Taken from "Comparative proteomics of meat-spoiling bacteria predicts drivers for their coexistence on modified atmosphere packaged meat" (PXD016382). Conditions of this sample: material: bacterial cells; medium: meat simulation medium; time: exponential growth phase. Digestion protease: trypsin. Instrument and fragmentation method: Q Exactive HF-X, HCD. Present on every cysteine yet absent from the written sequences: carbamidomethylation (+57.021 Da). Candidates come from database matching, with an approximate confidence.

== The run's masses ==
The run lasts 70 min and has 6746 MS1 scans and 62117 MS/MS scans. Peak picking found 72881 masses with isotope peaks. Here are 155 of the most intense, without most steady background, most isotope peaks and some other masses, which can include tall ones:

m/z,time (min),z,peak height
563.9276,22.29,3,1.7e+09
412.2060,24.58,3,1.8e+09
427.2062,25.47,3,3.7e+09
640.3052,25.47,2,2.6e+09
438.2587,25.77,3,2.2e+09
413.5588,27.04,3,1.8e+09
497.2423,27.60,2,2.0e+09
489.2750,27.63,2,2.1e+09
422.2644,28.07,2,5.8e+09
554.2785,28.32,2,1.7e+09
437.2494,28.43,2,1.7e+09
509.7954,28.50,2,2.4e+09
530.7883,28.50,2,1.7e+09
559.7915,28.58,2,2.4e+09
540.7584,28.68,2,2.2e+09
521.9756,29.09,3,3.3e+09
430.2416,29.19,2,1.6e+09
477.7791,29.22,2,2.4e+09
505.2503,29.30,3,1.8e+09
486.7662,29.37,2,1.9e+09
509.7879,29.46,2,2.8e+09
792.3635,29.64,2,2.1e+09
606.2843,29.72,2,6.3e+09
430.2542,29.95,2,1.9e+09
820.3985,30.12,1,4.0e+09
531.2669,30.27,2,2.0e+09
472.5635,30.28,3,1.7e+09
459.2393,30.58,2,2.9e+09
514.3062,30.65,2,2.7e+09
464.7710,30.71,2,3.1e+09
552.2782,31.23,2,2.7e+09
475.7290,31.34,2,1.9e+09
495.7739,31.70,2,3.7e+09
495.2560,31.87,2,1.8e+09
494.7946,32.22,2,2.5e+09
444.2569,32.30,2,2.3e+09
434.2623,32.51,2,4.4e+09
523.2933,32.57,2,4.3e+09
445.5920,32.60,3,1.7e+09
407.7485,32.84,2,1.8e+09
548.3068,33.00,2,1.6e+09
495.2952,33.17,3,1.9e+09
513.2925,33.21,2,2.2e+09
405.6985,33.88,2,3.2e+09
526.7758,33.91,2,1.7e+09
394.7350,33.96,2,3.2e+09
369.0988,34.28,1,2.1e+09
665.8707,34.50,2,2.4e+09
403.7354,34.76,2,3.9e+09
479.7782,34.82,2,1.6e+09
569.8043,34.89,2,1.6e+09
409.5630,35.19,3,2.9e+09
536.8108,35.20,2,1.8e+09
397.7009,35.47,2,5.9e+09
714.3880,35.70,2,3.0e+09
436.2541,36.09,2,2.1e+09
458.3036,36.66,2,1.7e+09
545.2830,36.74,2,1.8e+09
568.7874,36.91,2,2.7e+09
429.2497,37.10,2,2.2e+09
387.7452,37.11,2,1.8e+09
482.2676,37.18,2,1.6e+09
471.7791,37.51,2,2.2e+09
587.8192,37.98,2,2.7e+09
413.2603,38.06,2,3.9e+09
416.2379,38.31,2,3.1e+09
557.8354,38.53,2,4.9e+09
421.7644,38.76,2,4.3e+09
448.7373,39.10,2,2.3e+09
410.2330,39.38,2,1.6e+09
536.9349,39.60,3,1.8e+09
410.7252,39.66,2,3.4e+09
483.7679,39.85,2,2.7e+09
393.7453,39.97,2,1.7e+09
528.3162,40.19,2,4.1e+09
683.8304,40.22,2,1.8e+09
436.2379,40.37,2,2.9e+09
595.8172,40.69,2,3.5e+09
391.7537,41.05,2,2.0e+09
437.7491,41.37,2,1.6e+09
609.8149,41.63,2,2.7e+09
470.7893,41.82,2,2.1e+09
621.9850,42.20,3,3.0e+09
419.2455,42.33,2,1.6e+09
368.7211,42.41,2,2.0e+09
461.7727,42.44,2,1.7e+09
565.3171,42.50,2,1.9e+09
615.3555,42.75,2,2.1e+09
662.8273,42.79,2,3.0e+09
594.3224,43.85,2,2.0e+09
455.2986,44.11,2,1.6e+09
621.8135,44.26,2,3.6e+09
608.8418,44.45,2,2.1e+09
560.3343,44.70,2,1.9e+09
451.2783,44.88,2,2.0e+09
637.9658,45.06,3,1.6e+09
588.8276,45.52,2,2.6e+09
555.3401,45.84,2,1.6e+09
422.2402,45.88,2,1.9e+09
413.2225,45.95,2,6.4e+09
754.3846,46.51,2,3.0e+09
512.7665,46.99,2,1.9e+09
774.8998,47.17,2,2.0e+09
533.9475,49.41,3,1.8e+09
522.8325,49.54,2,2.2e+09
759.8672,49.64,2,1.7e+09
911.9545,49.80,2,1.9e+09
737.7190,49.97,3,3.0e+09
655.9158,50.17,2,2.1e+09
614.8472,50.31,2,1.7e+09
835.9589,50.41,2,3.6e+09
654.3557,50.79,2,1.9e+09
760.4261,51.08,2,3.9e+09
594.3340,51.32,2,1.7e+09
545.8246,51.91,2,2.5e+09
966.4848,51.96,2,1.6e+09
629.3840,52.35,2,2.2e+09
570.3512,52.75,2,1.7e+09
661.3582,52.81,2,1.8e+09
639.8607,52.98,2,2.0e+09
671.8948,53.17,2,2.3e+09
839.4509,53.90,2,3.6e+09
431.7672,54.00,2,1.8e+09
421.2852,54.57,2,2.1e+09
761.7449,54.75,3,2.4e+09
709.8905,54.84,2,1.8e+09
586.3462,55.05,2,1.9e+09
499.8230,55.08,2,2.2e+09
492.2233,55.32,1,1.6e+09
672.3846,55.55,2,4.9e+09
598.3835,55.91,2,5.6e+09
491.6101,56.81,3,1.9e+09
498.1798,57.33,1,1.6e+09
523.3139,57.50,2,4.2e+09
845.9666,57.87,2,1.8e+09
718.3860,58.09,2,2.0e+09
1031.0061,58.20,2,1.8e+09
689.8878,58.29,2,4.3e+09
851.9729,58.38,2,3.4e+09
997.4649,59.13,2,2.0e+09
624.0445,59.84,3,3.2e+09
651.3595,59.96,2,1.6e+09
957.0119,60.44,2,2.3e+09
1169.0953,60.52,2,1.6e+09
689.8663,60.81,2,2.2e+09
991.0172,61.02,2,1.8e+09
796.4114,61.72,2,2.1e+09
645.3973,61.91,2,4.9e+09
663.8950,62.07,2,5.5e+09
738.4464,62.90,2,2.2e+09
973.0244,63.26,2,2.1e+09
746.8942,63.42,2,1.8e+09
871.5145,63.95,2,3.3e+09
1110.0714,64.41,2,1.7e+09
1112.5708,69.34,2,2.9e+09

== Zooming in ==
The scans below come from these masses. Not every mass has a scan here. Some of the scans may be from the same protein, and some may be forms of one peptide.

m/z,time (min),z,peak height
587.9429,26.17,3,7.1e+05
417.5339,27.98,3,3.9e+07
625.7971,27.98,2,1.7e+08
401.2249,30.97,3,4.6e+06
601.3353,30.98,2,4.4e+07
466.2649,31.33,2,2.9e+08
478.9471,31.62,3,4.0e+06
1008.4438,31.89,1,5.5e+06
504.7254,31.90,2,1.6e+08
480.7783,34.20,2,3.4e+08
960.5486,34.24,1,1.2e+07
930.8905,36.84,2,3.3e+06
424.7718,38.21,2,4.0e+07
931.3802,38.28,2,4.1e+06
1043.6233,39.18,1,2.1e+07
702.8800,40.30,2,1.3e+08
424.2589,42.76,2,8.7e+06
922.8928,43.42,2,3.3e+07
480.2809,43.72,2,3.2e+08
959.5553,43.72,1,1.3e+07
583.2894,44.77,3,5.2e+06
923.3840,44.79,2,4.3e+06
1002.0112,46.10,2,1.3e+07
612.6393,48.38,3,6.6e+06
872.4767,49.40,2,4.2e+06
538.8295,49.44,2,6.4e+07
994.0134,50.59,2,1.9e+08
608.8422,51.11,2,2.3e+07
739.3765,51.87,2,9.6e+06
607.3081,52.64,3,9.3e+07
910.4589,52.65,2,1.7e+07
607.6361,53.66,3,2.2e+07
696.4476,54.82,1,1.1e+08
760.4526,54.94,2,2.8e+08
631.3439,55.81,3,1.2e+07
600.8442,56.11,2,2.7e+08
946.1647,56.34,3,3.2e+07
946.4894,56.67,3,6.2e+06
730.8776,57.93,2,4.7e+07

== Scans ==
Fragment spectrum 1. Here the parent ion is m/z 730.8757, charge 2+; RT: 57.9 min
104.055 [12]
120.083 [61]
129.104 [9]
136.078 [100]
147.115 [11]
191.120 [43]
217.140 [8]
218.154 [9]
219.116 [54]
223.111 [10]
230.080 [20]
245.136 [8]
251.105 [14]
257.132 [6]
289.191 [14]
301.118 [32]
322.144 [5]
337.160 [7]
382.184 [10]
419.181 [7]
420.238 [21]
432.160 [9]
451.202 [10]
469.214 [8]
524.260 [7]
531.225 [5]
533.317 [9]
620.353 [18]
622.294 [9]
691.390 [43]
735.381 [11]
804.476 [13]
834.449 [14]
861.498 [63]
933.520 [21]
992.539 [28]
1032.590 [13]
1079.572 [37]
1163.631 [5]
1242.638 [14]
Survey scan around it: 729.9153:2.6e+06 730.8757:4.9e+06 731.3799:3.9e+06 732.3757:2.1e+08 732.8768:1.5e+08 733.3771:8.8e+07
Proposed sequence: FAYSMGIASIMAAK
Probability correct: 99%
Protein: Glucosamine-6-phosphate deaminase (nagB, A0A2R7ZXV2)
Ions assigned: 104.055 [imm(M)], 120.083 [imm(F)], 129.104 [y1-H2O], 136.078 [imm(Y)], 147.115 [y1], 191.120 [a2], 217.140 [internal-IM-CO], 218.154 [y2], 219.116 [b2], 223.111 [internal-YS-CO], 245.136 [internal-IM], 251.105 [internal-YS], 289.191 [y3], 322.144 [internal-AYS], 382.184 [b3], 451.202 [b4-H2O], 469.214 [b4], 533.317 [y5], 620.353 [y6], 691.390 [y7], 804.476 [y8], 861.498 [y9], 992.539 [y10], 1079.572 [y11], 1242.638 [y12]

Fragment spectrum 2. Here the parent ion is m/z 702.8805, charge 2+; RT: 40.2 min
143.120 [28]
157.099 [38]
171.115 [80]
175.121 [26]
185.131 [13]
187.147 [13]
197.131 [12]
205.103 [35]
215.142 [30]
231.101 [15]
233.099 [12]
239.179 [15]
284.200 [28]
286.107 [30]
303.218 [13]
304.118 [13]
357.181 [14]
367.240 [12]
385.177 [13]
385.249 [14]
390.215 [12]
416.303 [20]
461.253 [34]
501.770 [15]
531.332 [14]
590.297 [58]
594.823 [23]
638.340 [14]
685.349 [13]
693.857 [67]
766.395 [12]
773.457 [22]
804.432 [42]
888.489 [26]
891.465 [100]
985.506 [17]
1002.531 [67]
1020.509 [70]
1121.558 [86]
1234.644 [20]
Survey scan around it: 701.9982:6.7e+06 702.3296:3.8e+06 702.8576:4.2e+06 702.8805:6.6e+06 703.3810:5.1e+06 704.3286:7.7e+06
Proposed sequence: VALTESTIEANTR
Probability correct: 99%
Protein: Glucosamine-6-phosphate deaminase (nagB, A0A2R7ZXV2)
Ions assigned: 143.120 [a2], 171.115 [b2], 175.121 [y1], 185.131 [internal-AL], 187.147 [internal-LT-CO], 197.131 [internal-LT-H2O], 215.142 [internal-LT], 231.101 [internal-TE], 284.200 [b3], 367.240 [b4-H2O], 385.249 [b4], 390.215 [y3], 461.253 [y4], 590.297 [y5], 804.432 [y7], 891.465 [y8], 1020.509 [y9], 1121.558 [y10], 1234.644 [y11]
Another precursor seems to contribute: ESSVNDEIDKLR, 2+, precursor 702.86. Ions: 304.118 [b3], 416.303 [y3], 531.332 [y4], 773.457 [y6], 888.489 [y7], 1002.531 [y8]

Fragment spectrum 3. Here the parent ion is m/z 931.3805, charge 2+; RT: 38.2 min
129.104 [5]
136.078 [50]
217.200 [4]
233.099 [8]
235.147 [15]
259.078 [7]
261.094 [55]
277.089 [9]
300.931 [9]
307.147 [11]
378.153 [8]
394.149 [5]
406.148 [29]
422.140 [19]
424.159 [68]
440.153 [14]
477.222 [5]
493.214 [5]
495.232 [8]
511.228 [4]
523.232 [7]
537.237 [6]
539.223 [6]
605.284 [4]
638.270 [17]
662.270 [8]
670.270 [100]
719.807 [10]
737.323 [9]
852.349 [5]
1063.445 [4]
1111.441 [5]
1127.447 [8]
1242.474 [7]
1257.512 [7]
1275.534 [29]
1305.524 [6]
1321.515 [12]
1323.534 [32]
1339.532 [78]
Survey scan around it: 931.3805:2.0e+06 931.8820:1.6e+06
Proposed sequence: EMYVPN(deam)GM(ox)ADAETECK
Probability correct: 99%
Protein: Glucosamine-6-phosphate deaminase (nagB, A0A2R7ZXV2)
Ions assigned: 129.104 [y1-H2O], 136.078 [imm(Y)], 233.099 [a2], 261.094 [b2], 307.147 [y2], 406.148 [b3-H2O], 424.159 [b3], 495.232 [a4], 523.232 [b4], 537.237 [y4], 638.270 [y12-CH4SO^2], 670.270 [y12^2], 719.807 [y13^2], 737.323 [y6], 852.349 [y7], 1063.445 [y10-CH4SO], 1127.447 [y10], 1242.474 [y11], 1275.534 [y12-CH4SO], 1321.515 [y12-H2O], 1339.532 [y12]

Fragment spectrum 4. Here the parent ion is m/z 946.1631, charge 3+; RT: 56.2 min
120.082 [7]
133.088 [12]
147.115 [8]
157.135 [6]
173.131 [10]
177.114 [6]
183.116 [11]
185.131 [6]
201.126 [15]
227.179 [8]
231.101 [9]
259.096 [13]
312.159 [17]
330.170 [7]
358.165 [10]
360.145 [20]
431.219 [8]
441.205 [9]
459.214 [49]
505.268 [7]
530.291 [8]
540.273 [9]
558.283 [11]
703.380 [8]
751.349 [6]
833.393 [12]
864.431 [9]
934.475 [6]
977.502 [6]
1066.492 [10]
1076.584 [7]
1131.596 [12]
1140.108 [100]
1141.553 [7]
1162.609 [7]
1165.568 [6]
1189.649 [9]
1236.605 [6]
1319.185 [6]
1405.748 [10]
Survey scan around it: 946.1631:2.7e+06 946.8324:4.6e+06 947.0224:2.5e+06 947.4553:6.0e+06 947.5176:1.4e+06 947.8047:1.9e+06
Proposed sequence: VTEEVPASILQNHENVVIIMDESAAK
Probability correct: 90%
Protein: Glucosamine-6-phosphate deaminase (nagB, A0A2R7ZXV2)
Ions assigned: 147.115 [y1], 173.131 [a2], 183.116 [b2-H2O], 201.126 [b2], 227.179 [internal-IL], 231.101 [internal-TE], 259.096 [internal-EE], 312.159 [b3-H2O], 330.170 [b3], 358.165 [internal-EEV], 360.145 [internal-TEE], 431.219 [a4], 441.205 [b4-H2O], 459.214 [b4], 505.268 [y5], 530.291 [a5], 540.273 [b5-H2O], 558.283 [b5], 864.431 [y8], 977.502 [y9], 1076.584 [y10], 1131.596 [y21-NH3^2], 1140.108 [y21^2]

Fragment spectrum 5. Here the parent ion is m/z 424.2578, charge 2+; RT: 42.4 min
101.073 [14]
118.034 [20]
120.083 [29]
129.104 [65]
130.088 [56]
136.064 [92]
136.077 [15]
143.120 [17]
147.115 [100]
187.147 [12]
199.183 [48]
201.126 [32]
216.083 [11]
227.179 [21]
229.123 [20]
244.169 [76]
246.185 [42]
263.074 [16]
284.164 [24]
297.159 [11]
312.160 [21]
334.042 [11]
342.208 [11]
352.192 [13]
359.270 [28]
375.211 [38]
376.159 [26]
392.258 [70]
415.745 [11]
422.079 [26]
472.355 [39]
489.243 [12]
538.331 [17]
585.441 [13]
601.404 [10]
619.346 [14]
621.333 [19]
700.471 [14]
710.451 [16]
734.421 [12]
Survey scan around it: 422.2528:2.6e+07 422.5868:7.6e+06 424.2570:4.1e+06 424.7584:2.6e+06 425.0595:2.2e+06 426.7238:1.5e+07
Proposed sequence: M(ox)DIIIVK
Probability correct: 99%
Protein: Glucosamine-6-phosphate deaminase (nagB, A0A2R7ZXV2)
Ions assigned: 129.104 [y1-H2O], 130.088 [y1-NH3], 147.115 [y1], 246.185 [y2], 263.074 [b2], 312.160 [b3-CH4SO], 342.208 [internal-DII], 359.270 [y3], 376.159 [b3], 392.258 [precursor-CH4SO^2], 415.745 [precursor-NH3^2], 472.355 [y4], 489.243 [b4], 538.331 [b5-CH4SO], 585.441 [y5], 700.471 [y6]

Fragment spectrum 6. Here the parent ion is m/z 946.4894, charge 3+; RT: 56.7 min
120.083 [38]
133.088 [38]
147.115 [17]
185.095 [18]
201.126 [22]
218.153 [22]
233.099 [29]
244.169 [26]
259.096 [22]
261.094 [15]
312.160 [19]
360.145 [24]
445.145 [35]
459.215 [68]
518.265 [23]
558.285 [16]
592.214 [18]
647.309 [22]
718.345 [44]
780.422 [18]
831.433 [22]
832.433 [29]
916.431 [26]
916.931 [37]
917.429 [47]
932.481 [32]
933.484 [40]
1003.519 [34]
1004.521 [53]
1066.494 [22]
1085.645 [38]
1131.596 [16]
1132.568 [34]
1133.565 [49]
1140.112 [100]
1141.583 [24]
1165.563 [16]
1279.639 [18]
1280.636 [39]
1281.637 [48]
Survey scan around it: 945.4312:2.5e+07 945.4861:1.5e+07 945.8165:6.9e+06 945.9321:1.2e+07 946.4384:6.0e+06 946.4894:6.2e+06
Proposed sequence: VTEEVPASILQNHENVVIIMDESAAK via the M+1 peak
Probability correct: 30%
Could also be: VTEEVPASILQNHEN(deam)VVIIMDESAAK [15%]; VTEEVPASILQN(deam)HENVVIIMDESAAK [10%]
Protein: Glucosamine-6-phosphate deaminase (nagB, A0A2R7ZXV2), if the peptide is right
Ions assigned under the best match: 147.115 [y1], 201.126 [b2], 218.153 [y2], 312.160 [b3-H2O], 459.215 [b4], 558.285 [b5], 1131.596 [y21-NH3^2], 1140.112 [y21^2]

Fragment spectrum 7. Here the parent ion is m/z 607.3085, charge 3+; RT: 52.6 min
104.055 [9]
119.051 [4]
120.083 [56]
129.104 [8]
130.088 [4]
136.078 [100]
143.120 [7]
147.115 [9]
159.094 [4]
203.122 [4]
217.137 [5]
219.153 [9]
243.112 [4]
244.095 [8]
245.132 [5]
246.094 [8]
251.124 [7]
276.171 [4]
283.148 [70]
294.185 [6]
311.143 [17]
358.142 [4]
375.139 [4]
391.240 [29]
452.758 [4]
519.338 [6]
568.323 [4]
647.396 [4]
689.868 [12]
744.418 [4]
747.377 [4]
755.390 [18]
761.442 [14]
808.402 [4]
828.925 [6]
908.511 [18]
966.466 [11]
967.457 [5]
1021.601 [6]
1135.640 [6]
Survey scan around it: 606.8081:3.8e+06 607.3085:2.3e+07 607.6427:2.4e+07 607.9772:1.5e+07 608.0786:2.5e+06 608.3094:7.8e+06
Proposed sequence: YFMNENLFNQKPFK
Probability correct: 99%
Protein: Glucosamine-6-phosphate deaminase (nagB, A0A2R7ZXV2)
Ions assigned: 104.055 [imm(M)], 120.083 [imm(F)], 129.104 [y1-H2O], 130.088 [y1-NH3], 136.078 [imm(Y)], 147.115 [y1], 217.137 [internal-PF-CO], 243.112 [internal-NQ], 244.095 [internal-NE], 245.132 [internal-PF], 246.094 [internal-MN], 283.148 [a2], 294.185 [y2], 311.143 [b2], 358.142 [internal-NEN], 375.139 [internal-MNE], 391.240 [y3], 519.338 [y4], 568.323 [y9^2], 647.396 [y5], 689.868 [y11^2], 744.418 [y6-NH3], 755.390 [y12^2], 761.442 [y6], 828.925 [y13^2], 908.511 [y7], 1021.601 [y8], 1135.640 [y9]

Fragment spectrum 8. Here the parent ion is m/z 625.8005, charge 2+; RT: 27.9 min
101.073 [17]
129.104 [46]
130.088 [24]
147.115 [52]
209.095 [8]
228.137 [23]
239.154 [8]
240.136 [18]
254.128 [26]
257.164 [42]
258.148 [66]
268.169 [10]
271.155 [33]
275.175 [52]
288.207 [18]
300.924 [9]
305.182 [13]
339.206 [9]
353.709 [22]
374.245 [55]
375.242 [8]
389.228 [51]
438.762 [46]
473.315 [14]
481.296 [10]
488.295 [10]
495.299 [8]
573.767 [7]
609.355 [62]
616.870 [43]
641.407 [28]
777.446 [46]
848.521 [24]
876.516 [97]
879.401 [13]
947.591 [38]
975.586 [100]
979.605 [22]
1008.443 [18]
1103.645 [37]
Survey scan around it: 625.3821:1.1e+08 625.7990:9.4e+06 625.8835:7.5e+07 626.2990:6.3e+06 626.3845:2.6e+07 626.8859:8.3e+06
Proposed sequence: NKEMTEDDLR
Probability correct: 90%
Protein: Ribosome-recycling factor (frr, A0A2R8A0F8)
Ions assigned: 288.207 [y2], 879.401 [y7], 1008.443 [y8]

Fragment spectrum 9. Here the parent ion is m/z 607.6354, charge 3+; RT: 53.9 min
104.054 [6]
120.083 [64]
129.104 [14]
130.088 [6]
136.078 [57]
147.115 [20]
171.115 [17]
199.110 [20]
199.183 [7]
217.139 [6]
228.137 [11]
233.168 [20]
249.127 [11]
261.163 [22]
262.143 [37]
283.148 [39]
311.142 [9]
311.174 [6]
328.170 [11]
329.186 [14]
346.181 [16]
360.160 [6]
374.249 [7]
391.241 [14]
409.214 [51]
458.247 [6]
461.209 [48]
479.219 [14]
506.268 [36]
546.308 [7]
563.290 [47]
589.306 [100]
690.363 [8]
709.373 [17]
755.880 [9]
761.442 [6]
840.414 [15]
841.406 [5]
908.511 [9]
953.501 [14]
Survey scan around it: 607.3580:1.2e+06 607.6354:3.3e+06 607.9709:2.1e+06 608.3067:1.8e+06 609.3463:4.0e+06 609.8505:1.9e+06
Proposed sequence: YFMN(deam)ENLFNQKPFK
Probability correct: 45%
Could also be: YFMNEN(deam)LFNQKPFK [45%]
Same sequence; the site is what is uncertain.
Protein: Glucosamine-6-phosphate deaminase (nagB, A0A2R7ZXV2)
Ions assigned under the best match: 104.054 [imm(M)], 120.083 [imm(F)], 129.104 [y1-H2O], 130.088 [y1-NH3], 136.078 [imm(Y)], 147.115 [y1], 283.148 [a2], 311.142 [b2], 391.241 [y3], 690.363 [y11^2], 755.880 [y12^2], 761.442 [y6], 908.511 [y7]

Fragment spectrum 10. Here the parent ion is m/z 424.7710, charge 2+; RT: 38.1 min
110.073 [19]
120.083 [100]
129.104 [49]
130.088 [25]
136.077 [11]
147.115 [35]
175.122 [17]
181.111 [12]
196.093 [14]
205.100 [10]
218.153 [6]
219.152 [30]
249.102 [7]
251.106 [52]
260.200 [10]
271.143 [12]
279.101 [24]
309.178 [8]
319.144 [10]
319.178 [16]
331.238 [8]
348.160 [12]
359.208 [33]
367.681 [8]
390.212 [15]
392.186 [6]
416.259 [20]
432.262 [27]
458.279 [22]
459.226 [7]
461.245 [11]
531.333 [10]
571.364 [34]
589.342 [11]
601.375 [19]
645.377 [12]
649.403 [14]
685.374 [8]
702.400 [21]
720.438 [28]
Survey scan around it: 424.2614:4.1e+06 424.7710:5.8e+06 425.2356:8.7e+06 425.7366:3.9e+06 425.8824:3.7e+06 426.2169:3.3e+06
Proposed sequence: KAFELIK
Probability correct: 98%
Protein: Glucosamine-6-phosphate deaminase (nagB, A0A2R7ZXV2)
Ions assigned: 120.083 [imm(F)], 129.104 [y1-H2O], 130.088 [y1-NH3], 147.115 [y1], 260.200 [y2], 348.160 [internal-AFE], 416.259 [precursor-NH3^2], 459.226 [b4-NH3], 461.245 [internal-AFEL], 589.342 [b5], 649.403 [y5], 720.438 [y6]
Another precursor seems to contribute: FGNVLGSR, 2+, precursor 425.24. Ions: 175.122 [y1], 205.100 [b2], 319.144 [b3], 319.178 [y3], 432.262 [y4], 531.333 [y5], 645.377 [y6], 702.400 [y7]

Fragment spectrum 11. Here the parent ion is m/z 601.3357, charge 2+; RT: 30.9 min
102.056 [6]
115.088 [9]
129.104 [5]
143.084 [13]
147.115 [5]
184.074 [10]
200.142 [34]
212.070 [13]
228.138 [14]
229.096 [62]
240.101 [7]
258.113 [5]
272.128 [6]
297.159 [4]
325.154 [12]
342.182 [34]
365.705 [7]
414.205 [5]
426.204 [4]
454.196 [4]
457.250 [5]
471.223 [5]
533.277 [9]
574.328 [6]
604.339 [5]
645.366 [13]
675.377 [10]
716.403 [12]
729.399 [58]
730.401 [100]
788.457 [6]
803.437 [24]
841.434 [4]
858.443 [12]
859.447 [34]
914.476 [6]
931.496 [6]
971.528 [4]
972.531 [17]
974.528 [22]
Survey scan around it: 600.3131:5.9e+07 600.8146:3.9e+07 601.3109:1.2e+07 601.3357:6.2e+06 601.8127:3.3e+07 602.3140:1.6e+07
Proposed sequence: NIDAIAAEKEK
Probability correct: 99%
Protein: Ribosome-recycling factor (frr, A0A2R8A0F8)
Ions assigned: 102.056 [imm(E)], 129.104 [y1-H2O], 147.115 [y1], 200.142 [a2], 228.138 [b2], 325.154 [b3-H2O], 414.205 [b4], 604.339 [y5], 675.377 [y6], 788.457 [y7], 974.528 [y9]
Another precursor seems to contribute: NNLEPVSSSPR, 2+, precursor 600.31. Ions: 229.096 [b2], 342.182 [b3], 471.223 [b4], 533.277 [y5], 729.399 [y7], 858.443 [y8], 971.528 [y9]

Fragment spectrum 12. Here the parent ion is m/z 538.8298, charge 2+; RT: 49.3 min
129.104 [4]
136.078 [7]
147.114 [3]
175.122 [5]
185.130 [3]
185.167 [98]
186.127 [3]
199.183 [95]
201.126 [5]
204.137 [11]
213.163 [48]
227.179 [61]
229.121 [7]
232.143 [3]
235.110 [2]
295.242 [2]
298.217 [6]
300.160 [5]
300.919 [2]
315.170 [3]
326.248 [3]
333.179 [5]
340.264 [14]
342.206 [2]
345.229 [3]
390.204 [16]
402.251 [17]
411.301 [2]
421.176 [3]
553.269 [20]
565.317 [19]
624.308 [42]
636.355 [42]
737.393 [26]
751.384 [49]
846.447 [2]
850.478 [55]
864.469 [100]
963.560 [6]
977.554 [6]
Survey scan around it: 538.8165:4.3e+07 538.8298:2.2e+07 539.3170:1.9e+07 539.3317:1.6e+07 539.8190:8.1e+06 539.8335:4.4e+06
Proposed sequence: IILIAYGEGK
Probability correct: 99%
Protein: Glucosamine-6-phosphate deaminase (nagB, A0A2R7ZXV2)
Ions assigned: 129.104 [y1-H2O], 136.078 [imm(Y)], 147.114 [y1], 185.130 [internal-IA], 186.127 [y2-H2O], 199.183 [a2], 204.137 [y2], 227.179 [b2], 235.110 [internal-AY], 298.217 [internal-LIA], 315.170 [y3-H2O], 333.179 [y3], 340.264 [b3], 390.204 [y4], 411.301 [internal-ILIA], 421.176 [internal-AYGE], 553.269 [y5], 624.308 [y6], 737.393 [y7], 850.478 [y8], 963.560 [y9]
Another precursor seems to contribute: VILDAYGLGR, 2+, precursor 538.82. Ions: 175.122 [y1], 213.163 [b2], 232.143 [y2], 326.248 [b3], 345.229 [y3], 402.251 [y4], 565.317 [y5], 636.355 [y6], 751.384 [y7], 864.469 [y8], 977.554 [y9]

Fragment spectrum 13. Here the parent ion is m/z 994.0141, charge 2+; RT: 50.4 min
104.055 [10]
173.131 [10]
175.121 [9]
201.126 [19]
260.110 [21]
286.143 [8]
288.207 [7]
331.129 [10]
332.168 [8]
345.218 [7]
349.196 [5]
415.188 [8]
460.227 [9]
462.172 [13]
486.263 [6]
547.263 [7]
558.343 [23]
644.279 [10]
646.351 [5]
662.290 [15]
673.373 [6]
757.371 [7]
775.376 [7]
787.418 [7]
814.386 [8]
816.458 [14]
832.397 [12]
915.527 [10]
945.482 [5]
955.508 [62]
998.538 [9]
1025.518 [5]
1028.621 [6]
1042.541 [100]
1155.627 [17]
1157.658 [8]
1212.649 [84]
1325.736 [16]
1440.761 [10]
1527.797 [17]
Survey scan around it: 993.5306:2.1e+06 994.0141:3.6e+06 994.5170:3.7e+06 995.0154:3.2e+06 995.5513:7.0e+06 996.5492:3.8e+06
Proposed sequence: SLMQSDIGISPANDGNVIR
Probability correct: 99%
Protein: Ribosome-recycling factor (frr, A0A2R8A0F8)
Ions assigned: 104.055 [imm(M)], 173.131 [a2], 175.121 [y1], 201.126 [b2], 260.110 [internal-MQ], 286.143 [internal-DIG], 288.207 [y2], 331.129 [internal-QSD], 332.168 [b3], 460.227 [b4], 462.172 [internal-MQSD], 547.263 [b5], 558.343 [y5], 644.279 [b6-H2O], 662.290 [b6], 673.373 [y6], 757.371 [b7-H2O], 775.376 [b7], 787.418 [y7], 814.386 [b8-H2O], 832.397 [b8], 945.482 [b9], 955.508 [y9], 1025.518 [y10-NH3], 1042.541 [y10], 1155.627 [y11], 1212.649 [y12], 1325.736 [y13], 1440.761 [y14], 1527.797 [y15]

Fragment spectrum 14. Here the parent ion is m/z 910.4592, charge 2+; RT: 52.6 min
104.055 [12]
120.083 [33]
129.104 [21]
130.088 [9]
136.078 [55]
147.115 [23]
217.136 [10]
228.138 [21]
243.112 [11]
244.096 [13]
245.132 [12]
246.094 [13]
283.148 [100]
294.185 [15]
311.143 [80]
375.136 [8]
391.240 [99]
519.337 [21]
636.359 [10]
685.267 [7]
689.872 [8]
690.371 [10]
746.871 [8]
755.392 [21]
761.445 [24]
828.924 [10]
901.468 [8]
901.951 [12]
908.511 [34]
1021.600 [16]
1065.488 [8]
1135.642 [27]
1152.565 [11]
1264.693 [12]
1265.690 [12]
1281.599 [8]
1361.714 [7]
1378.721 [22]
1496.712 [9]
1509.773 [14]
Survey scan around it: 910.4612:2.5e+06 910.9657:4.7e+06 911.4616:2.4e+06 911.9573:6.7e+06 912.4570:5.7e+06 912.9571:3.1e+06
Same neutral mass as scan 7, at another charge and at about the same time. Shared peaks include scan 7's y4, y6, y7, y8, y9, y11^2, y12^2 and y13^2.
Proposed sequence: YFMNENLFNQKPFK
Probability correct: 99%
Protein: Glucosamine-6-phosphate deaminase (nagB, A0A2R7ZXV2)
Ions assigned: 104.055 [imm(M)], 120.083 [imm(F)], 129.104 [y1-H2O], 130.088 [y1-NH3], 136.078 [imm(Y)], 147.115 [y1], 217.136 [internal-PF-CO], 228.138 [internal-NL], 243.112 [internal-NQ], 244.096 [internal-NE], 245.132 [internal-PF], 246.094 [internal-MN], 283.148 [a2], 294.185 [y2], 311.143 [b2], 375.136 [internal-MNE], 391.240 [y3], 519.337 [y4], 689.872 [y11^2], 690.371 [y11^2 iso1], 746.871 [y12-NH3^2], 755.392 [y12^2], 761.445 [y6], 828.924 [y13^2], 901.951 [precursor-NH3^2], 908.511 [y7], 1021.600 [y8], 1135.642 [y9], 1264.693 [y10], 1265.690 [y10 iso1], 1361.714 [y11-NH3], 1378.721 [y11], 1509.773 [y12]

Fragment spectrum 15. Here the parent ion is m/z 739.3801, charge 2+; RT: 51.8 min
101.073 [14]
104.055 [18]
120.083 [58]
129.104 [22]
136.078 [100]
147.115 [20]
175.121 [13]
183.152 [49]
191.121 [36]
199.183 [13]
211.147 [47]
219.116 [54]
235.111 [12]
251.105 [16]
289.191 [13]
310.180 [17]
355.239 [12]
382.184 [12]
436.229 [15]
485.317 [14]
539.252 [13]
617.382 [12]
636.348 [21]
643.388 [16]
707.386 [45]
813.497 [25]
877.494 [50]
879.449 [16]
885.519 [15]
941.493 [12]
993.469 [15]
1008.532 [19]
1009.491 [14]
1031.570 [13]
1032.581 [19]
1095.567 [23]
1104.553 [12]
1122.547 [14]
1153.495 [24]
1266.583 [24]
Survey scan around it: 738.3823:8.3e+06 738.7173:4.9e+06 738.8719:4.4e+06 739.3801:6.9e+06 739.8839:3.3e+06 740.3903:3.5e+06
Proposed sequence: FAYSMGIASIM(ox)AAK via the M+1 peak
Probability correct: 99%
Protein: Glucosamine-6-phosphate deaminase (nagB, A0A2R7ZXV2)
Ions assigned: 104.055 [imm(M)], 120.083 [imm(F)], 129.104 [y1-H2O], 136.078 [imm(Y)], 147.115 [y1], 191.121 [a2], 219.116 [b2], 235.111 [internal-AY], 251.105 [internal-YS], 289.191 [y3], 382.184 [b3], 436.229 [y4], 485.317 [y5-CH4SO], 636.348 [y6], 643.388 [y7-CH4SO], 707.386 [y7], 813.497 [y9-CH4SO], 877.494 [y9], 1008.532 [y10], 1031.570 [y11-CH4SO], 1032.581 [y11-CH4SO iso1], 1095.567 [y11]

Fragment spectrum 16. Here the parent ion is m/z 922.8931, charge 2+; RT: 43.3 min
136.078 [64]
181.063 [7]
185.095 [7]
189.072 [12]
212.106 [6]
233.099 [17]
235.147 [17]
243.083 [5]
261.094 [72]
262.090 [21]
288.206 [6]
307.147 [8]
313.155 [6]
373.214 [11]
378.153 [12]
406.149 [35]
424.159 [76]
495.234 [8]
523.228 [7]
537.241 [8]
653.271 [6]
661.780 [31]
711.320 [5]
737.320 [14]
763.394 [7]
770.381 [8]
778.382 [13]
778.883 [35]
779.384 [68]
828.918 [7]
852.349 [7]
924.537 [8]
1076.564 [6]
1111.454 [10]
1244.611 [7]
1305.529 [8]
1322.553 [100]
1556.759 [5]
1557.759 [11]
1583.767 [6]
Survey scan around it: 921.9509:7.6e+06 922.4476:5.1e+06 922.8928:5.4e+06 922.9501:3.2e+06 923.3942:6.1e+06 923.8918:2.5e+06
Relative to scan 3, this peptide measures about 16.97 Da lighter. The peaks in common include that scan's b2, b3, b4, y2, y4, y6 and y7. Shifted by that mass, divided by the ion's charge: scan 3's y12 to 1322.553, y12^2 to 661.780, y13^2 to 711.320.
Proposed sequence: EMYVPNGMADAETECK
Probability correct: 99%
Protein: Glucosamine-6-phosphate deaminase (nagB, A0A2R7ZXV2)
Ions assigned: 136.078 [imm(Y)], 189.072 [internal-GM], 212.106 [internal-PN], 233.099 [a2], 243.083 [b2-H2O], 261.094 [b2], 307.147 [y2], 406.149 [b3-H2O], 424.159 [b3], 495.234 [a4], 523.228 [b4], 537.241 [y4], 653.271 [y12-NH3^2], 661.780 [y12^2], 711.320 [y13^2], 737.320 [y6], 852.349 [y7], 1111.454 [y10], 1305.529 [y12-NH3], 1322.553 [y12]
Another precursor seems to contribute: NM(ox)TGSDFAEITSTTPEK, 2+, precursor 922.93. Ions: 262.090 [b2], 373.214 [y3], 763.394 [y7], 1076.564 [y10], 1583.767 [y15]

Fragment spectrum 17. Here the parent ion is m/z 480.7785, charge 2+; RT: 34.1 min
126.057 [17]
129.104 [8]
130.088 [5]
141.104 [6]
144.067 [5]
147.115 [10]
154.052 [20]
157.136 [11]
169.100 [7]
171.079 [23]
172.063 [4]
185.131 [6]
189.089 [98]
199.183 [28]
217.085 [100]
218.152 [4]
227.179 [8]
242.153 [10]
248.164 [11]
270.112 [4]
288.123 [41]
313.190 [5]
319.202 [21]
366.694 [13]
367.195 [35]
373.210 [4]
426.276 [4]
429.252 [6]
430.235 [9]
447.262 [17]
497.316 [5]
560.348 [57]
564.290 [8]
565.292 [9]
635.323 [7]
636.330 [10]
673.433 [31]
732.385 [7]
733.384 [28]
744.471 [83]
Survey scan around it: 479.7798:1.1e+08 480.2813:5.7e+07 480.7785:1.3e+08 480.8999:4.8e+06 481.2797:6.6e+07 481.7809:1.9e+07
Proposed sequence: SEAILQATK
Probability correct: 99%
Protein: Ribosome-recycling factor (frr, A0A2R8A0F8)
Ions assigned: 129.104 [y1-H2O], 130.088 [y1-NH3], 147.115 [y1], 157.136 [internal-AI-CO], 185.131 [internal-AI], 189.089 [a2], 199.183 [internal-IL-CO], 217.085 [b2], 227.179 [internal-IL], 242.153 [internal-LQ], 248.164 [y2], 270.112 [b3-H2O], 288.123 [b3], 313.190 [internal-LQA], 319.202 [y3], 426.276 [internal-AILQ], 429.252 [y4-H2O], 430.235 [y4-NH3], 447.262 [y4], 560.348 [y5], 673.433 [y6], 744.471 [y7]

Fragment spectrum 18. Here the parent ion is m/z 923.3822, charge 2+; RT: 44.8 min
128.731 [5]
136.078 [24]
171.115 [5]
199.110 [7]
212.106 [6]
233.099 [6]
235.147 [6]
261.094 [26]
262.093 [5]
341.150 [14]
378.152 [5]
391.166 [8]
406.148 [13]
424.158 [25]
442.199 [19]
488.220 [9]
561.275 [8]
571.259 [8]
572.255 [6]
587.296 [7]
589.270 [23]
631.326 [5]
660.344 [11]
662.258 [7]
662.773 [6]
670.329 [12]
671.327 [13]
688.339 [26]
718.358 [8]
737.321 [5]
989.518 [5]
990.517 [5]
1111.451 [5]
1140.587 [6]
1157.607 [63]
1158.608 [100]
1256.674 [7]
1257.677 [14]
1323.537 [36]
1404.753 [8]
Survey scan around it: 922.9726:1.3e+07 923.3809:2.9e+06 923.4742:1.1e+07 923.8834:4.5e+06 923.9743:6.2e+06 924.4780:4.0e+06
Against scan 16, the neutral mass is about 0.98 Da heavier. Shared peaks include scan 16's b2, b3, y6 and y10. Shifted by that mass: scan 16's y12 to 1323.537.
Proposed sequence: EMYVPN(deam)GMADAETECK
Probability correct: 85%
Protein: Glucosamine-6-phosphate deaminase (nagB, A0A2R7ZXV2)
Ions assigned: 136.078 [imm(Y)], 233.099 [a2], 261.094 [b2], 406.148 [b3-H2O], 424.158 [b3], 737.321 [y6], 1111.451 [y10], 1323.537 [y12]

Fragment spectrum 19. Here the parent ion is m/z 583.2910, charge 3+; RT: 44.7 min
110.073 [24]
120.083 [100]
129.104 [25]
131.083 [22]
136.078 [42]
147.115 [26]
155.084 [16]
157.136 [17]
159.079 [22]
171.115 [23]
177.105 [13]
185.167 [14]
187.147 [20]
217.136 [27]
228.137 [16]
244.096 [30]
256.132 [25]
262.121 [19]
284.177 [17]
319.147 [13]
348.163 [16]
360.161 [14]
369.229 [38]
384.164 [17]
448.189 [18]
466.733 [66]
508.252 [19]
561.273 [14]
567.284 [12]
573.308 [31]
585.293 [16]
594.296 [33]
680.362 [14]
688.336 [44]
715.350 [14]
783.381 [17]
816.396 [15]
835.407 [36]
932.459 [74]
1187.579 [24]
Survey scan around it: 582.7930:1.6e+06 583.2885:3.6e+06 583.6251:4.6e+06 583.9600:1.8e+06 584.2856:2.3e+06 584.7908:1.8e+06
Proposed sequence: IGFNEPGTPFDSTTHK
Probability correct: 99%
Protein: Glucosamine-6-phosphate deaminase (nagB, A0A2R7ZXV2)
Ions assigned: 110.073 [imm(H)], 120.083 [imm(F)], 129.104 [y1-H2O], 131.083 [internal-GT-CO], 147.115 [y1], 155.084 [internal-PG], 159.079 [internal-GT], 171.115 [b2], 244.096 [internal-NE], 256.132 [internal-PGT], 262.121 [internal-FN], 284.177 [y2], 319.147 [internal-GFN], 360.161 [internal-PFD], 448.189 [internal-GFNE], 466.733 [y8^2], 508.252 [y9-H2O^2], 561.273 [b5], 573.308 [y5], 585.293 [y11-H2O^2], 594.296 [y11^2], 688.336 [y6], 715.350 [b7], 816.396 [b8], 835.407 [y7], 932.459 [y8], 1187.579 [y11]

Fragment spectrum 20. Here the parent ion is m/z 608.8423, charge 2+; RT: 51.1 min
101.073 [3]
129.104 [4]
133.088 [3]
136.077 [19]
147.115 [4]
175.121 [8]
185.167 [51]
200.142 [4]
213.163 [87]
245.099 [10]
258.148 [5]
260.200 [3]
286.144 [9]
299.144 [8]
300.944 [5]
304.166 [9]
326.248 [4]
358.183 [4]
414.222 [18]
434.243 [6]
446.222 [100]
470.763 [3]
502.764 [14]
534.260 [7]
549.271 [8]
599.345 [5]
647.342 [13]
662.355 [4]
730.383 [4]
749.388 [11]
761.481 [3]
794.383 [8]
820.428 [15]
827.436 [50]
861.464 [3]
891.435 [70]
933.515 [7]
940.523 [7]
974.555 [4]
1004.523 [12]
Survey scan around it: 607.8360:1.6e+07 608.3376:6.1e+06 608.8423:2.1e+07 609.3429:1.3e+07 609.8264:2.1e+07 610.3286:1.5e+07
Proposed sequence: LVIPM(ox)LTEER
Probability correct: 99%
Protein: Ribosome-recycling factor (frr, A0A2R8A0F8)
Ions assigned: 175.121 [y1], 185.167 [a2], 213.163 [b2], 245.099 [internal-PM(ox)], 304.166 [y2], 326.248 [b3], 358.183 [internal-IPM(ox)], 414.222 [y7-CH4SO^2], 446.222 [y7^2], 470.763 [y8-CH4SO^2], 502.764 [y8^2], 534.260 [y4], 647.342 [y5], 730.383 [y6-CH4SO], 794.383 [y6], 827.436 [y7-CH4SO], 891.435 [y7], 940.523 [y8-CH4SO], 1004.523 [y8]

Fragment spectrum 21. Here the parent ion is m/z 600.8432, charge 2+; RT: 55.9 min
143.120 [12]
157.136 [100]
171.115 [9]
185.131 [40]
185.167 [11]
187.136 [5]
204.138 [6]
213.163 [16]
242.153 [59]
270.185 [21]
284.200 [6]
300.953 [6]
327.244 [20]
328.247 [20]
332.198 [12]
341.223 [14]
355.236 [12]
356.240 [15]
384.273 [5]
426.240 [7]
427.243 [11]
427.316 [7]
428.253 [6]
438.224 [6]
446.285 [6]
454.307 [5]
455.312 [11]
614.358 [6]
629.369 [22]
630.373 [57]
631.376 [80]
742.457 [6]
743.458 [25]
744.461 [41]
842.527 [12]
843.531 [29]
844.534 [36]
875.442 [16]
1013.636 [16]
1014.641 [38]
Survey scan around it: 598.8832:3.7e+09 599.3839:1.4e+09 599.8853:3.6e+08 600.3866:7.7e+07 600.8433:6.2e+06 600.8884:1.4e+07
Compared with scan 20, the neutral mass is about 16.00 Da lighter. Recurring here: that scan's b2. Moved by the same mass, divided by the ion's charge: scan 20's y7 to 875.442, y7^2 to 438.224.
Proposed sequence: LVIPMLTEER
Probability correct: 60%
Protein: Ribosome-recycling factor (frr, A0A2R8A0F8), if the peptide is right
Ions assigned: 185.167 [a2], 213.163 [b2], 438.224 [y7^2], 875.442 [y7]

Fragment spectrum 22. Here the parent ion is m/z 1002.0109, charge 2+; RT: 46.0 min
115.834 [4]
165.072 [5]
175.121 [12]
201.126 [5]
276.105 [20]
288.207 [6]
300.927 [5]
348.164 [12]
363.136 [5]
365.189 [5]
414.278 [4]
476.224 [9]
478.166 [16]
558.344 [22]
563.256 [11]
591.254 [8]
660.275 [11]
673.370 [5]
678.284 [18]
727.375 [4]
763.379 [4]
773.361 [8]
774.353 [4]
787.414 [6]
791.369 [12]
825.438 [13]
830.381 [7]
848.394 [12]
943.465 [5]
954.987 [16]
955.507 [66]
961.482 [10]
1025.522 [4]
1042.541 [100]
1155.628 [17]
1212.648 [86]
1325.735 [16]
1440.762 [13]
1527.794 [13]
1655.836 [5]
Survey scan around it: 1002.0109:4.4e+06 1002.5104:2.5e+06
Compared with scan 13, this peptide measures about 15.99 Da heavier. Shared peaks include scan 13's y7, y9, y10, y11, y12, y13, y14 and y15. Shifted by that mass: scan 13's b3 to 348.164, b4 to 476.224, b5 to 563.256, b6 to 678.284, b7 to 791.369.
Proposed sequence: SLM(ox)QSDIGISPANDGNVIR
Probability correct: 99%
Protein: Ribosome-recycling factor (frr, A0A2R8A0F8)
Ions assigned: 175.121 [y1], 201.126 [b2], 276.105 [internal-M(ox)Q], 288.207 [y2], 348.164 [b3], 363.136 [internal-M(ox)QS], 476.224 [b4], 478.166 [internal-M(ox)QSD], 558.344 [y5], 563.256 [b5], 660.275 [b6-H2O], 673.370 [y6], 678.284 [b6], 727.375 [b7-CH4SO], 763.379 [a7], 773.361 [b7-H2O], 787.414 [y7], 791.369 [b7], 830.381 [b8-H2O], 848.394 [b8], 943.465 [b9-H2O], 955.507 [y9], 961.482 [b9], 1025.522 [y10-NH3], 1042.541 [y10], 1155.628 [y11], 1212.648 [y12], 1325.735 [y13], 1440.762 [y14], 1527.794 [y15]

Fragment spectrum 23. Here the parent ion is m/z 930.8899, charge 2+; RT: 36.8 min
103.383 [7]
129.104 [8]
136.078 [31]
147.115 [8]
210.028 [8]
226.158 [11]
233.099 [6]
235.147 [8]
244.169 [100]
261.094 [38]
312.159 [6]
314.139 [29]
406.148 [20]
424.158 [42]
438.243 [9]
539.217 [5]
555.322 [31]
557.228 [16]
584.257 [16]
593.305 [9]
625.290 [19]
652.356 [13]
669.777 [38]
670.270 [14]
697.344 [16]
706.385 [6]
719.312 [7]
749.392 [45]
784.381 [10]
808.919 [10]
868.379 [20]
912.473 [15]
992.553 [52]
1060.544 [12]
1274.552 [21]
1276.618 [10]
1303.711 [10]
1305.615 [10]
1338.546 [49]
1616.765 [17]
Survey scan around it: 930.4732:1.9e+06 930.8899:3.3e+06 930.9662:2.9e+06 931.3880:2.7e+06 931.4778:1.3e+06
Relative to scan 3, the neutral mass is about 0.98 Da lighter. The peaks in common include scan 3's b2 and b3. Shifted by that mass, divided by the ion's charge: scan 3's y12 to 1338.546, y12^2 to 669.777, y13^2 to 719.312.
Proposed sequence: EMYVPNGM(ox)ADAETECK
Probability correct: 90%
Protein: Glucosamine-6-phosphate deaminase (nagB, A0A2R7ZXV2)
Ions assigned: 129.104 [y1-H2O], 136.078 [imm(Y)], 147.115 [y1], 233.099 [a2], 261.094 [b2], 406.148 [b3-H2O], 424.158 [b3], 669.777 [y12^2], 719.312 [y13^2], 1274.552 [y12-CH4SO], 1338.546 [y12]

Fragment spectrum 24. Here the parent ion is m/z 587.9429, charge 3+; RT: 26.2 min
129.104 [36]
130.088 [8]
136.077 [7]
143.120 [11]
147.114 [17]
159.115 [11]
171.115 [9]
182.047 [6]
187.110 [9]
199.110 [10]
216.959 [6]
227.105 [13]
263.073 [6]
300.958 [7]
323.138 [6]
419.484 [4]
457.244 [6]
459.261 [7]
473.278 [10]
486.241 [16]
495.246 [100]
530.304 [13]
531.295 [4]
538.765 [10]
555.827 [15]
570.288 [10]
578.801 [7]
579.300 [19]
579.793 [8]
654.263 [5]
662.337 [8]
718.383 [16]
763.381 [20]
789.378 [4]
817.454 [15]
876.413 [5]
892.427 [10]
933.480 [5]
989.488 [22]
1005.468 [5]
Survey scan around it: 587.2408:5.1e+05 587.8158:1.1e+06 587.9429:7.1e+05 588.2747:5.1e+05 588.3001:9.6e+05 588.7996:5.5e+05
Proposed sequence: unassigned

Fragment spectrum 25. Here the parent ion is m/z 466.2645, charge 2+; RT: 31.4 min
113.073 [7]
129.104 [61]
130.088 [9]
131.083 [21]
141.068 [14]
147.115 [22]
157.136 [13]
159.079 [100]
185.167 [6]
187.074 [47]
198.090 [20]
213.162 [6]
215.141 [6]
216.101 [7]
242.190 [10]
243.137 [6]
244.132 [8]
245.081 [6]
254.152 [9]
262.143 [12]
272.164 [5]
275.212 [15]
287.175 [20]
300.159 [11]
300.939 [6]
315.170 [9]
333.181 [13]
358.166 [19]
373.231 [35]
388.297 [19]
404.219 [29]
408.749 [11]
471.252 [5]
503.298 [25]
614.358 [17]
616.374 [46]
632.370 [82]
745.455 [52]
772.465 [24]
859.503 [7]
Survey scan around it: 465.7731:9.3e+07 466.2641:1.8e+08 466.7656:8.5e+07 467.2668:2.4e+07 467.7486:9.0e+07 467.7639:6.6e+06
Proposed sequence: DAIEDLKK
Probability correct: 99%
Protein: Ribosome-recycling factor (frr, A0A2R8A0F8)
Ions assigned: 129.104 [y1-H2O], 130.088 [y1-NH3], 147.115 [y1], 159.079 [a2], 187.074 [b2], 215.141 [internal-IE-CO], 242.190 [internal-LK], 243.137 [internal-IE], 245.081 [internal-ED], 272.164 [a3], 275.212 [y2], 300.159 [b3], 358.166 [internal-IED], 373.231 [y6^2], 388.297 [y3], 408.749 [y7^2], 471.252 [internal-IEDL], 614.358 [y5-H2O], 632.370 [y5], 745.455 [y6]

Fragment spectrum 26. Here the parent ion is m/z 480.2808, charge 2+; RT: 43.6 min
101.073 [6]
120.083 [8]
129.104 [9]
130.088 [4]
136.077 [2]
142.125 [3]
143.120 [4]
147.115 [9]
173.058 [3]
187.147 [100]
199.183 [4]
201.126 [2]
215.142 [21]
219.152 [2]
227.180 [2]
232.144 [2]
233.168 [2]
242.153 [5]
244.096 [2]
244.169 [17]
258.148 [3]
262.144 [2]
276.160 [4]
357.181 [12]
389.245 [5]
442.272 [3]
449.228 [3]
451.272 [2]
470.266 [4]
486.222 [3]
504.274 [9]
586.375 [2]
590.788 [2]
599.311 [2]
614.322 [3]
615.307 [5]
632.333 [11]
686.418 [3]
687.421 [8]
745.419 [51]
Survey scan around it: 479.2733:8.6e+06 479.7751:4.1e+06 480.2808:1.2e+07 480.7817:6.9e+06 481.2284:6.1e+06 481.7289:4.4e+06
Proposed sequence: TIIQDIEK
Probability correct: 99%
Protein: Ribosome-recycling factor (frr, A0A2R8A0F8)
Ions assigned: 101.073 [imm(Q)], 129.104 [y1-H2O], 130.088 [y1-NH3], 147.115 [y1], 187.147 [a2], 199.183 [internal-II-CO], 215.142 [b2], 227.180 [internal-II], 242.153 [internal-IQ], 244.096 [internal-QD], 258.148 [y2-H2O], 276.160 [y2], 357.181 [internal-IQD], 389.245 [y3], 470.266 [internal-IIQD], 504.274 [y4], 614.322 [y5-H2O], 615.307 [y5-NH3], 632.333 [y5], 745.419 [y6]

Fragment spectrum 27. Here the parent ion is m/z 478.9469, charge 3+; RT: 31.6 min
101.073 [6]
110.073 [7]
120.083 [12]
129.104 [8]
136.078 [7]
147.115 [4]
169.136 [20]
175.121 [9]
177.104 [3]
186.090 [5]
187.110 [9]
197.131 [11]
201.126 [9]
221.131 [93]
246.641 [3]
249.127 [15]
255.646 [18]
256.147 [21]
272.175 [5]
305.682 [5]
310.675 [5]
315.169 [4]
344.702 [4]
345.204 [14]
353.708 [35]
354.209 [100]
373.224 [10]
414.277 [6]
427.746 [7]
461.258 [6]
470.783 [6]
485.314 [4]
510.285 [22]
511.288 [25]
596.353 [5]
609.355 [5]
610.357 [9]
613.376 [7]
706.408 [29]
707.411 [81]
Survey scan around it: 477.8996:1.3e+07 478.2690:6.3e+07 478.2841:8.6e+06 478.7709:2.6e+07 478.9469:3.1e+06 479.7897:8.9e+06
Proposed sequence: no reliable match

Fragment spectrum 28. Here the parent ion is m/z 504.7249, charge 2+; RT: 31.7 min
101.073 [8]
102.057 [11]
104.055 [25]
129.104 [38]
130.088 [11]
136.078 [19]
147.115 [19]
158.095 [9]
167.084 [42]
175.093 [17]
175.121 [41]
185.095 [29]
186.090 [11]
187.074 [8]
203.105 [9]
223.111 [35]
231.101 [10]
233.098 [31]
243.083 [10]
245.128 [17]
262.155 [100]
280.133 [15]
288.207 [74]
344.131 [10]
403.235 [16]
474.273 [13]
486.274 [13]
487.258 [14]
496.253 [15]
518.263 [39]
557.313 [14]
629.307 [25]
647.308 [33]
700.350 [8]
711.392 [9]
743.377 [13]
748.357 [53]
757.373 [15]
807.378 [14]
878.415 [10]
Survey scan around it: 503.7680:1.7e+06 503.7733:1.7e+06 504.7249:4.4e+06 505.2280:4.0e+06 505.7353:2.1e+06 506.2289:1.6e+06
Proposed sequence: EMTEDDLR
Probability correct: 99%
Protein: Ribosome-recycling factor (frr, A0A2R8A0F8)
Ions assigned: 102.057 [a1], 104.055 [imm(M)], 158.095 [y1-NH3], 175.121 [y1], 233.098 [a2], 243.083 [b2-H2O], 288.207 [y2], 344.131 [b3-H2O], 403.235 [y3], 518.263 [y4], 647.308 [y5], 748.357 [y6]

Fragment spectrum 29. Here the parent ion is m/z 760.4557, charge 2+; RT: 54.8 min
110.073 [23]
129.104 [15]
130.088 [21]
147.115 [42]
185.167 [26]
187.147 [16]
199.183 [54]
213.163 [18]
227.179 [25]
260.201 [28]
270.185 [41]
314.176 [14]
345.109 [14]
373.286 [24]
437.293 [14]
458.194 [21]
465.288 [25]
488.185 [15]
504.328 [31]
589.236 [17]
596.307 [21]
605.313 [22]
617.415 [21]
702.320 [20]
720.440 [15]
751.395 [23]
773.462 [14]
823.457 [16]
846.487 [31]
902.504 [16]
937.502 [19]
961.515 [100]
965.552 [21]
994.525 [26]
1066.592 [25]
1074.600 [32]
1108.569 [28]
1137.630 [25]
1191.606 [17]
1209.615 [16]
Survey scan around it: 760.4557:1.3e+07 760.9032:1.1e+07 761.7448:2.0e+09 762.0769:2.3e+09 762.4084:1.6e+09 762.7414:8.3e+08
Proposed sequence: VLGLATGSTPISLYK
Probability correct: 90%
Protein: Glucosamine-6-phosphate deaminase (nagB, A0A2R7ZXV2)
Ions assigned: 129.104 [y1-H2O], 130.088 [y1-NH3], 147.115 [y1], 185.167 [a2], 213.163 [b2], 270.185 [b3], 720.440 [y6], 965.552 [y9], 1066.592 [y10], 1137.630 [y11]

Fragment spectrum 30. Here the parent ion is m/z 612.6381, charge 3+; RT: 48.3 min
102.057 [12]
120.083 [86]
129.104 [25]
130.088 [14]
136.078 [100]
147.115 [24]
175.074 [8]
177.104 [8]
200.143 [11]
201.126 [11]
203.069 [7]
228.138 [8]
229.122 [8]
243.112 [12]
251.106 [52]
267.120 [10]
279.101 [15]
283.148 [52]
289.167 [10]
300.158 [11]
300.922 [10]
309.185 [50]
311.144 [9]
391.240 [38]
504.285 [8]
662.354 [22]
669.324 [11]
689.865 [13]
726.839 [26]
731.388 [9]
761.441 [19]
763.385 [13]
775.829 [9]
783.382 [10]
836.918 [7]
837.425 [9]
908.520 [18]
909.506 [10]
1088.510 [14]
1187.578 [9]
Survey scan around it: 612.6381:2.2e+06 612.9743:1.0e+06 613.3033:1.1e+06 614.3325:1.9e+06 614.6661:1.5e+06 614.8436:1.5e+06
Compared with scan 14, this peptide measures about 15.99 Da heavier. Recurring here: that scan's b2, y1, y3, y6, y7 and y11^2. Shifted by that mass, divided by the ion's charge: that scan's y12^2 to 763.385, y13^2 to 836.918.
Proposed sequence: YFM(ox)NENLFNQKPFK
Probability correct: 90%
Protein: Glucosamine-6-phosphate deaminase (nagB, A0A2R7ZXV2)
Ions assigned: 102.057 [imm(E)], 120.083 [imm(F)], 129.104 [y1-H2O], 130.088 [y1-NH3], 136.078 [imm(Y)], 147.115 [y1], 200.143 [internal-NL-CO], 228.138 [internal-NL], 243.112 [internal-NQ], 283.148 [a2], 311.144 [b2], 391.240 [y3], 689.865 [y11^2], 731.388 [y12-CH4SO^2], 761.441 [y6], 763.385 [y12^2], 836.918 [y13^2], 837.425 [y13^2 iso1], 908.520 [y7]

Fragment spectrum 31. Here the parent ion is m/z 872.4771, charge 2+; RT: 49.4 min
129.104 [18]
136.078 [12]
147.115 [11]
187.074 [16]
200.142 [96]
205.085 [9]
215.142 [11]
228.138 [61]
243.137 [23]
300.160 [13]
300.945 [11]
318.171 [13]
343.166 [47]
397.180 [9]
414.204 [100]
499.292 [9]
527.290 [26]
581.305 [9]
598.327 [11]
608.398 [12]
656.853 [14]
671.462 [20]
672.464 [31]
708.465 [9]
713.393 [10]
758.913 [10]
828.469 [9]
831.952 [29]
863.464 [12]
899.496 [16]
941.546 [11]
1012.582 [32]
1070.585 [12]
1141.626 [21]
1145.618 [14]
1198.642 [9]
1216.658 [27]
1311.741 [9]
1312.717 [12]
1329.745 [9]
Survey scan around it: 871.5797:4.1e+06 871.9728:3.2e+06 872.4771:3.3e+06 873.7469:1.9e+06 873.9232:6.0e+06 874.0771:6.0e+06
Proposed sequence: NIDAIAAEKEKEILEG via the M+1 peak
Probability correct: 99%
Protein: Ribosome-recycling factor (frr, A0A2R8A0F8)
Ions assigned: 187.074 [y2-H2O], 200.142 [a2], 205.085 [y2], 215.142 [internal-EI-CO], 228.138 [b2], 243.137 [internal-EI], 300.160 [y3-H2O], 318.171 [y3], 343.166 [b3], 397.180 [b4-NH3], 414.204 [b4], 499.292 [a5], 527.290 [b5], 581.305 [b6-NH3], 598.327 [b6], 656.853 [b12^2], 713.393 [b13^2], 863.464 [precursor-NH3^2], 1145.618 [y10], 1198.642 [y11-H2O], 1216.658 [y11], 1311.741 [y12-H2O], 1312.717 [y12-NH3], 1329.745 [y12]

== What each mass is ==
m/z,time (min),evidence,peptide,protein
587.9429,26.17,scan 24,unlabelled,-
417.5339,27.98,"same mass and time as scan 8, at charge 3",NKEMTEDDLR,frr
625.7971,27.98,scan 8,NKEMTEDDLR,frr
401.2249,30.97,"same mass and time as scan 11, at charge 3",NIDAIAAEKEK,frr
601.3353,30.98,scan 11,NIDAIAAEKEK,frr
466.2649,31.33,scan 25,DAIEDLKK,frr
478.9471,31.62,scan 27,unlabelled,-
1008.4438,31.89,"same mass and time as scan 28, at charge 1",EMTEDDLR,frr
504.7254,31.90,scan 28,EMTEDDLR,frr
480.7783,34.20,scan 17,SEAILQATK,frr
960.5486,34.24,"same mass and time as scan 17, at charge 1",SEAILQATK,frr
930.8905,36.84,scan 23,EMYVPNGM(ox)ADAETECK,nagB
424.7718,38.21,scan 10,KAFELIK,nagB
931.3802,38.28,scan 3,EMYVPN(deam)GM(ox)ADAETECK,nagB
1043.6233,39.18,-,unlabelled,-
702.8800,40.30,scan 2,VALTESTIEANTR,nagB
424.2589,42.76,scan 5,M(ox)DIIIVK,nagB
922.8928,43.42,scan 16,EMYVPNGMADAETECK,nagB
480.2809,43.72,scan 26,TIIQDIEK,frr
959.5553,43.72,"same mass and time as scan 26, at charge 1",TIIQDIEK,frr
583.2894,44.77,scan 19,IGFNEPGTPFDSTTHK,nagB
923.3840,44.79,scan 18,EMYVPN(deam)GMADAETECK,nagB
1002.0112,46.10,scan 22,SLM(ox)QSDIGISPANDGNVIR,frr
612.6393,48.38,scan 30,YFM(ox)NENLFNQKPFK,nagB
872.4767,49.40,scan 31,NIDAIAAEKEKEILEG via the M+1 peak,frr
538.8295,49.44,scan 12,IILIAYGEGK,nagB
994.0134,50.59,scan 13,SLMQSDIGISPANDGNVIR,frr
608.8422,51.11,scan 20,LVIPM(ox)LTEER,frr
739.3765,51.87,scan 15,FAYSMGIASIM(ox)AAK via the M+1 peak,nagB
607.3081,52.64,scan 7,YFMNENLFNQKPFK,nagB
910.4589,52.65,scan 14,YFMNENLFNQKPFK,nagB
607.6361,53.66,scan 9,YFMN(deam)ENLFNQKPFK (site uncertain),nagB
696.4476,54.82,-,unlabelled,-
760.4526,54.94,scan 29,VLGLATGSTPISLYK,nagB
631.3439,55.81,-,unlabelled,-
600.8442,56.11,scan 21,LVIPMLTEER (uncertain),"frr, if the peptide is right"
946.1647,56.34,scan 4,VTEEVPASILQNHENVVIIMDESAAK,nagB
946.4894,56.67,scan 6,VTEEVPASILQNHENVVIIMDESAAK via the M+1 peak (only a guess),"nagB, if the peptide is right"
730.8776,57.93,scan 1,FAYSMGIASIMAAK,nagB

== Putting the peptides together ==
- Scans 1, 2, 3, 4, 5, 7, 9, 10, 12, 14, 15, 16, 18, 19, 23, 29 and 30: 10 peptides of Glucosamine-6-phosphate deaminase (nagB, A0A2R7ZXV2). These scans cover residues 1-7, 15-21, 30-44, 77-106, 130-158, 169-182, 184-193 and 205-230 of its 234 residues. Scan 6 may belong here too.
- Scans 8, 11, 13, 17, 20, 22, 25, 26, 28 and 31: 9 peptides of Ribosome-recycling factor (frr, A0A2R8A0F8). These scans cover residues 2-10, 73-109, 134-141, 145-154 and 170-185 of its 185 residues. Scan 21 may belong here too.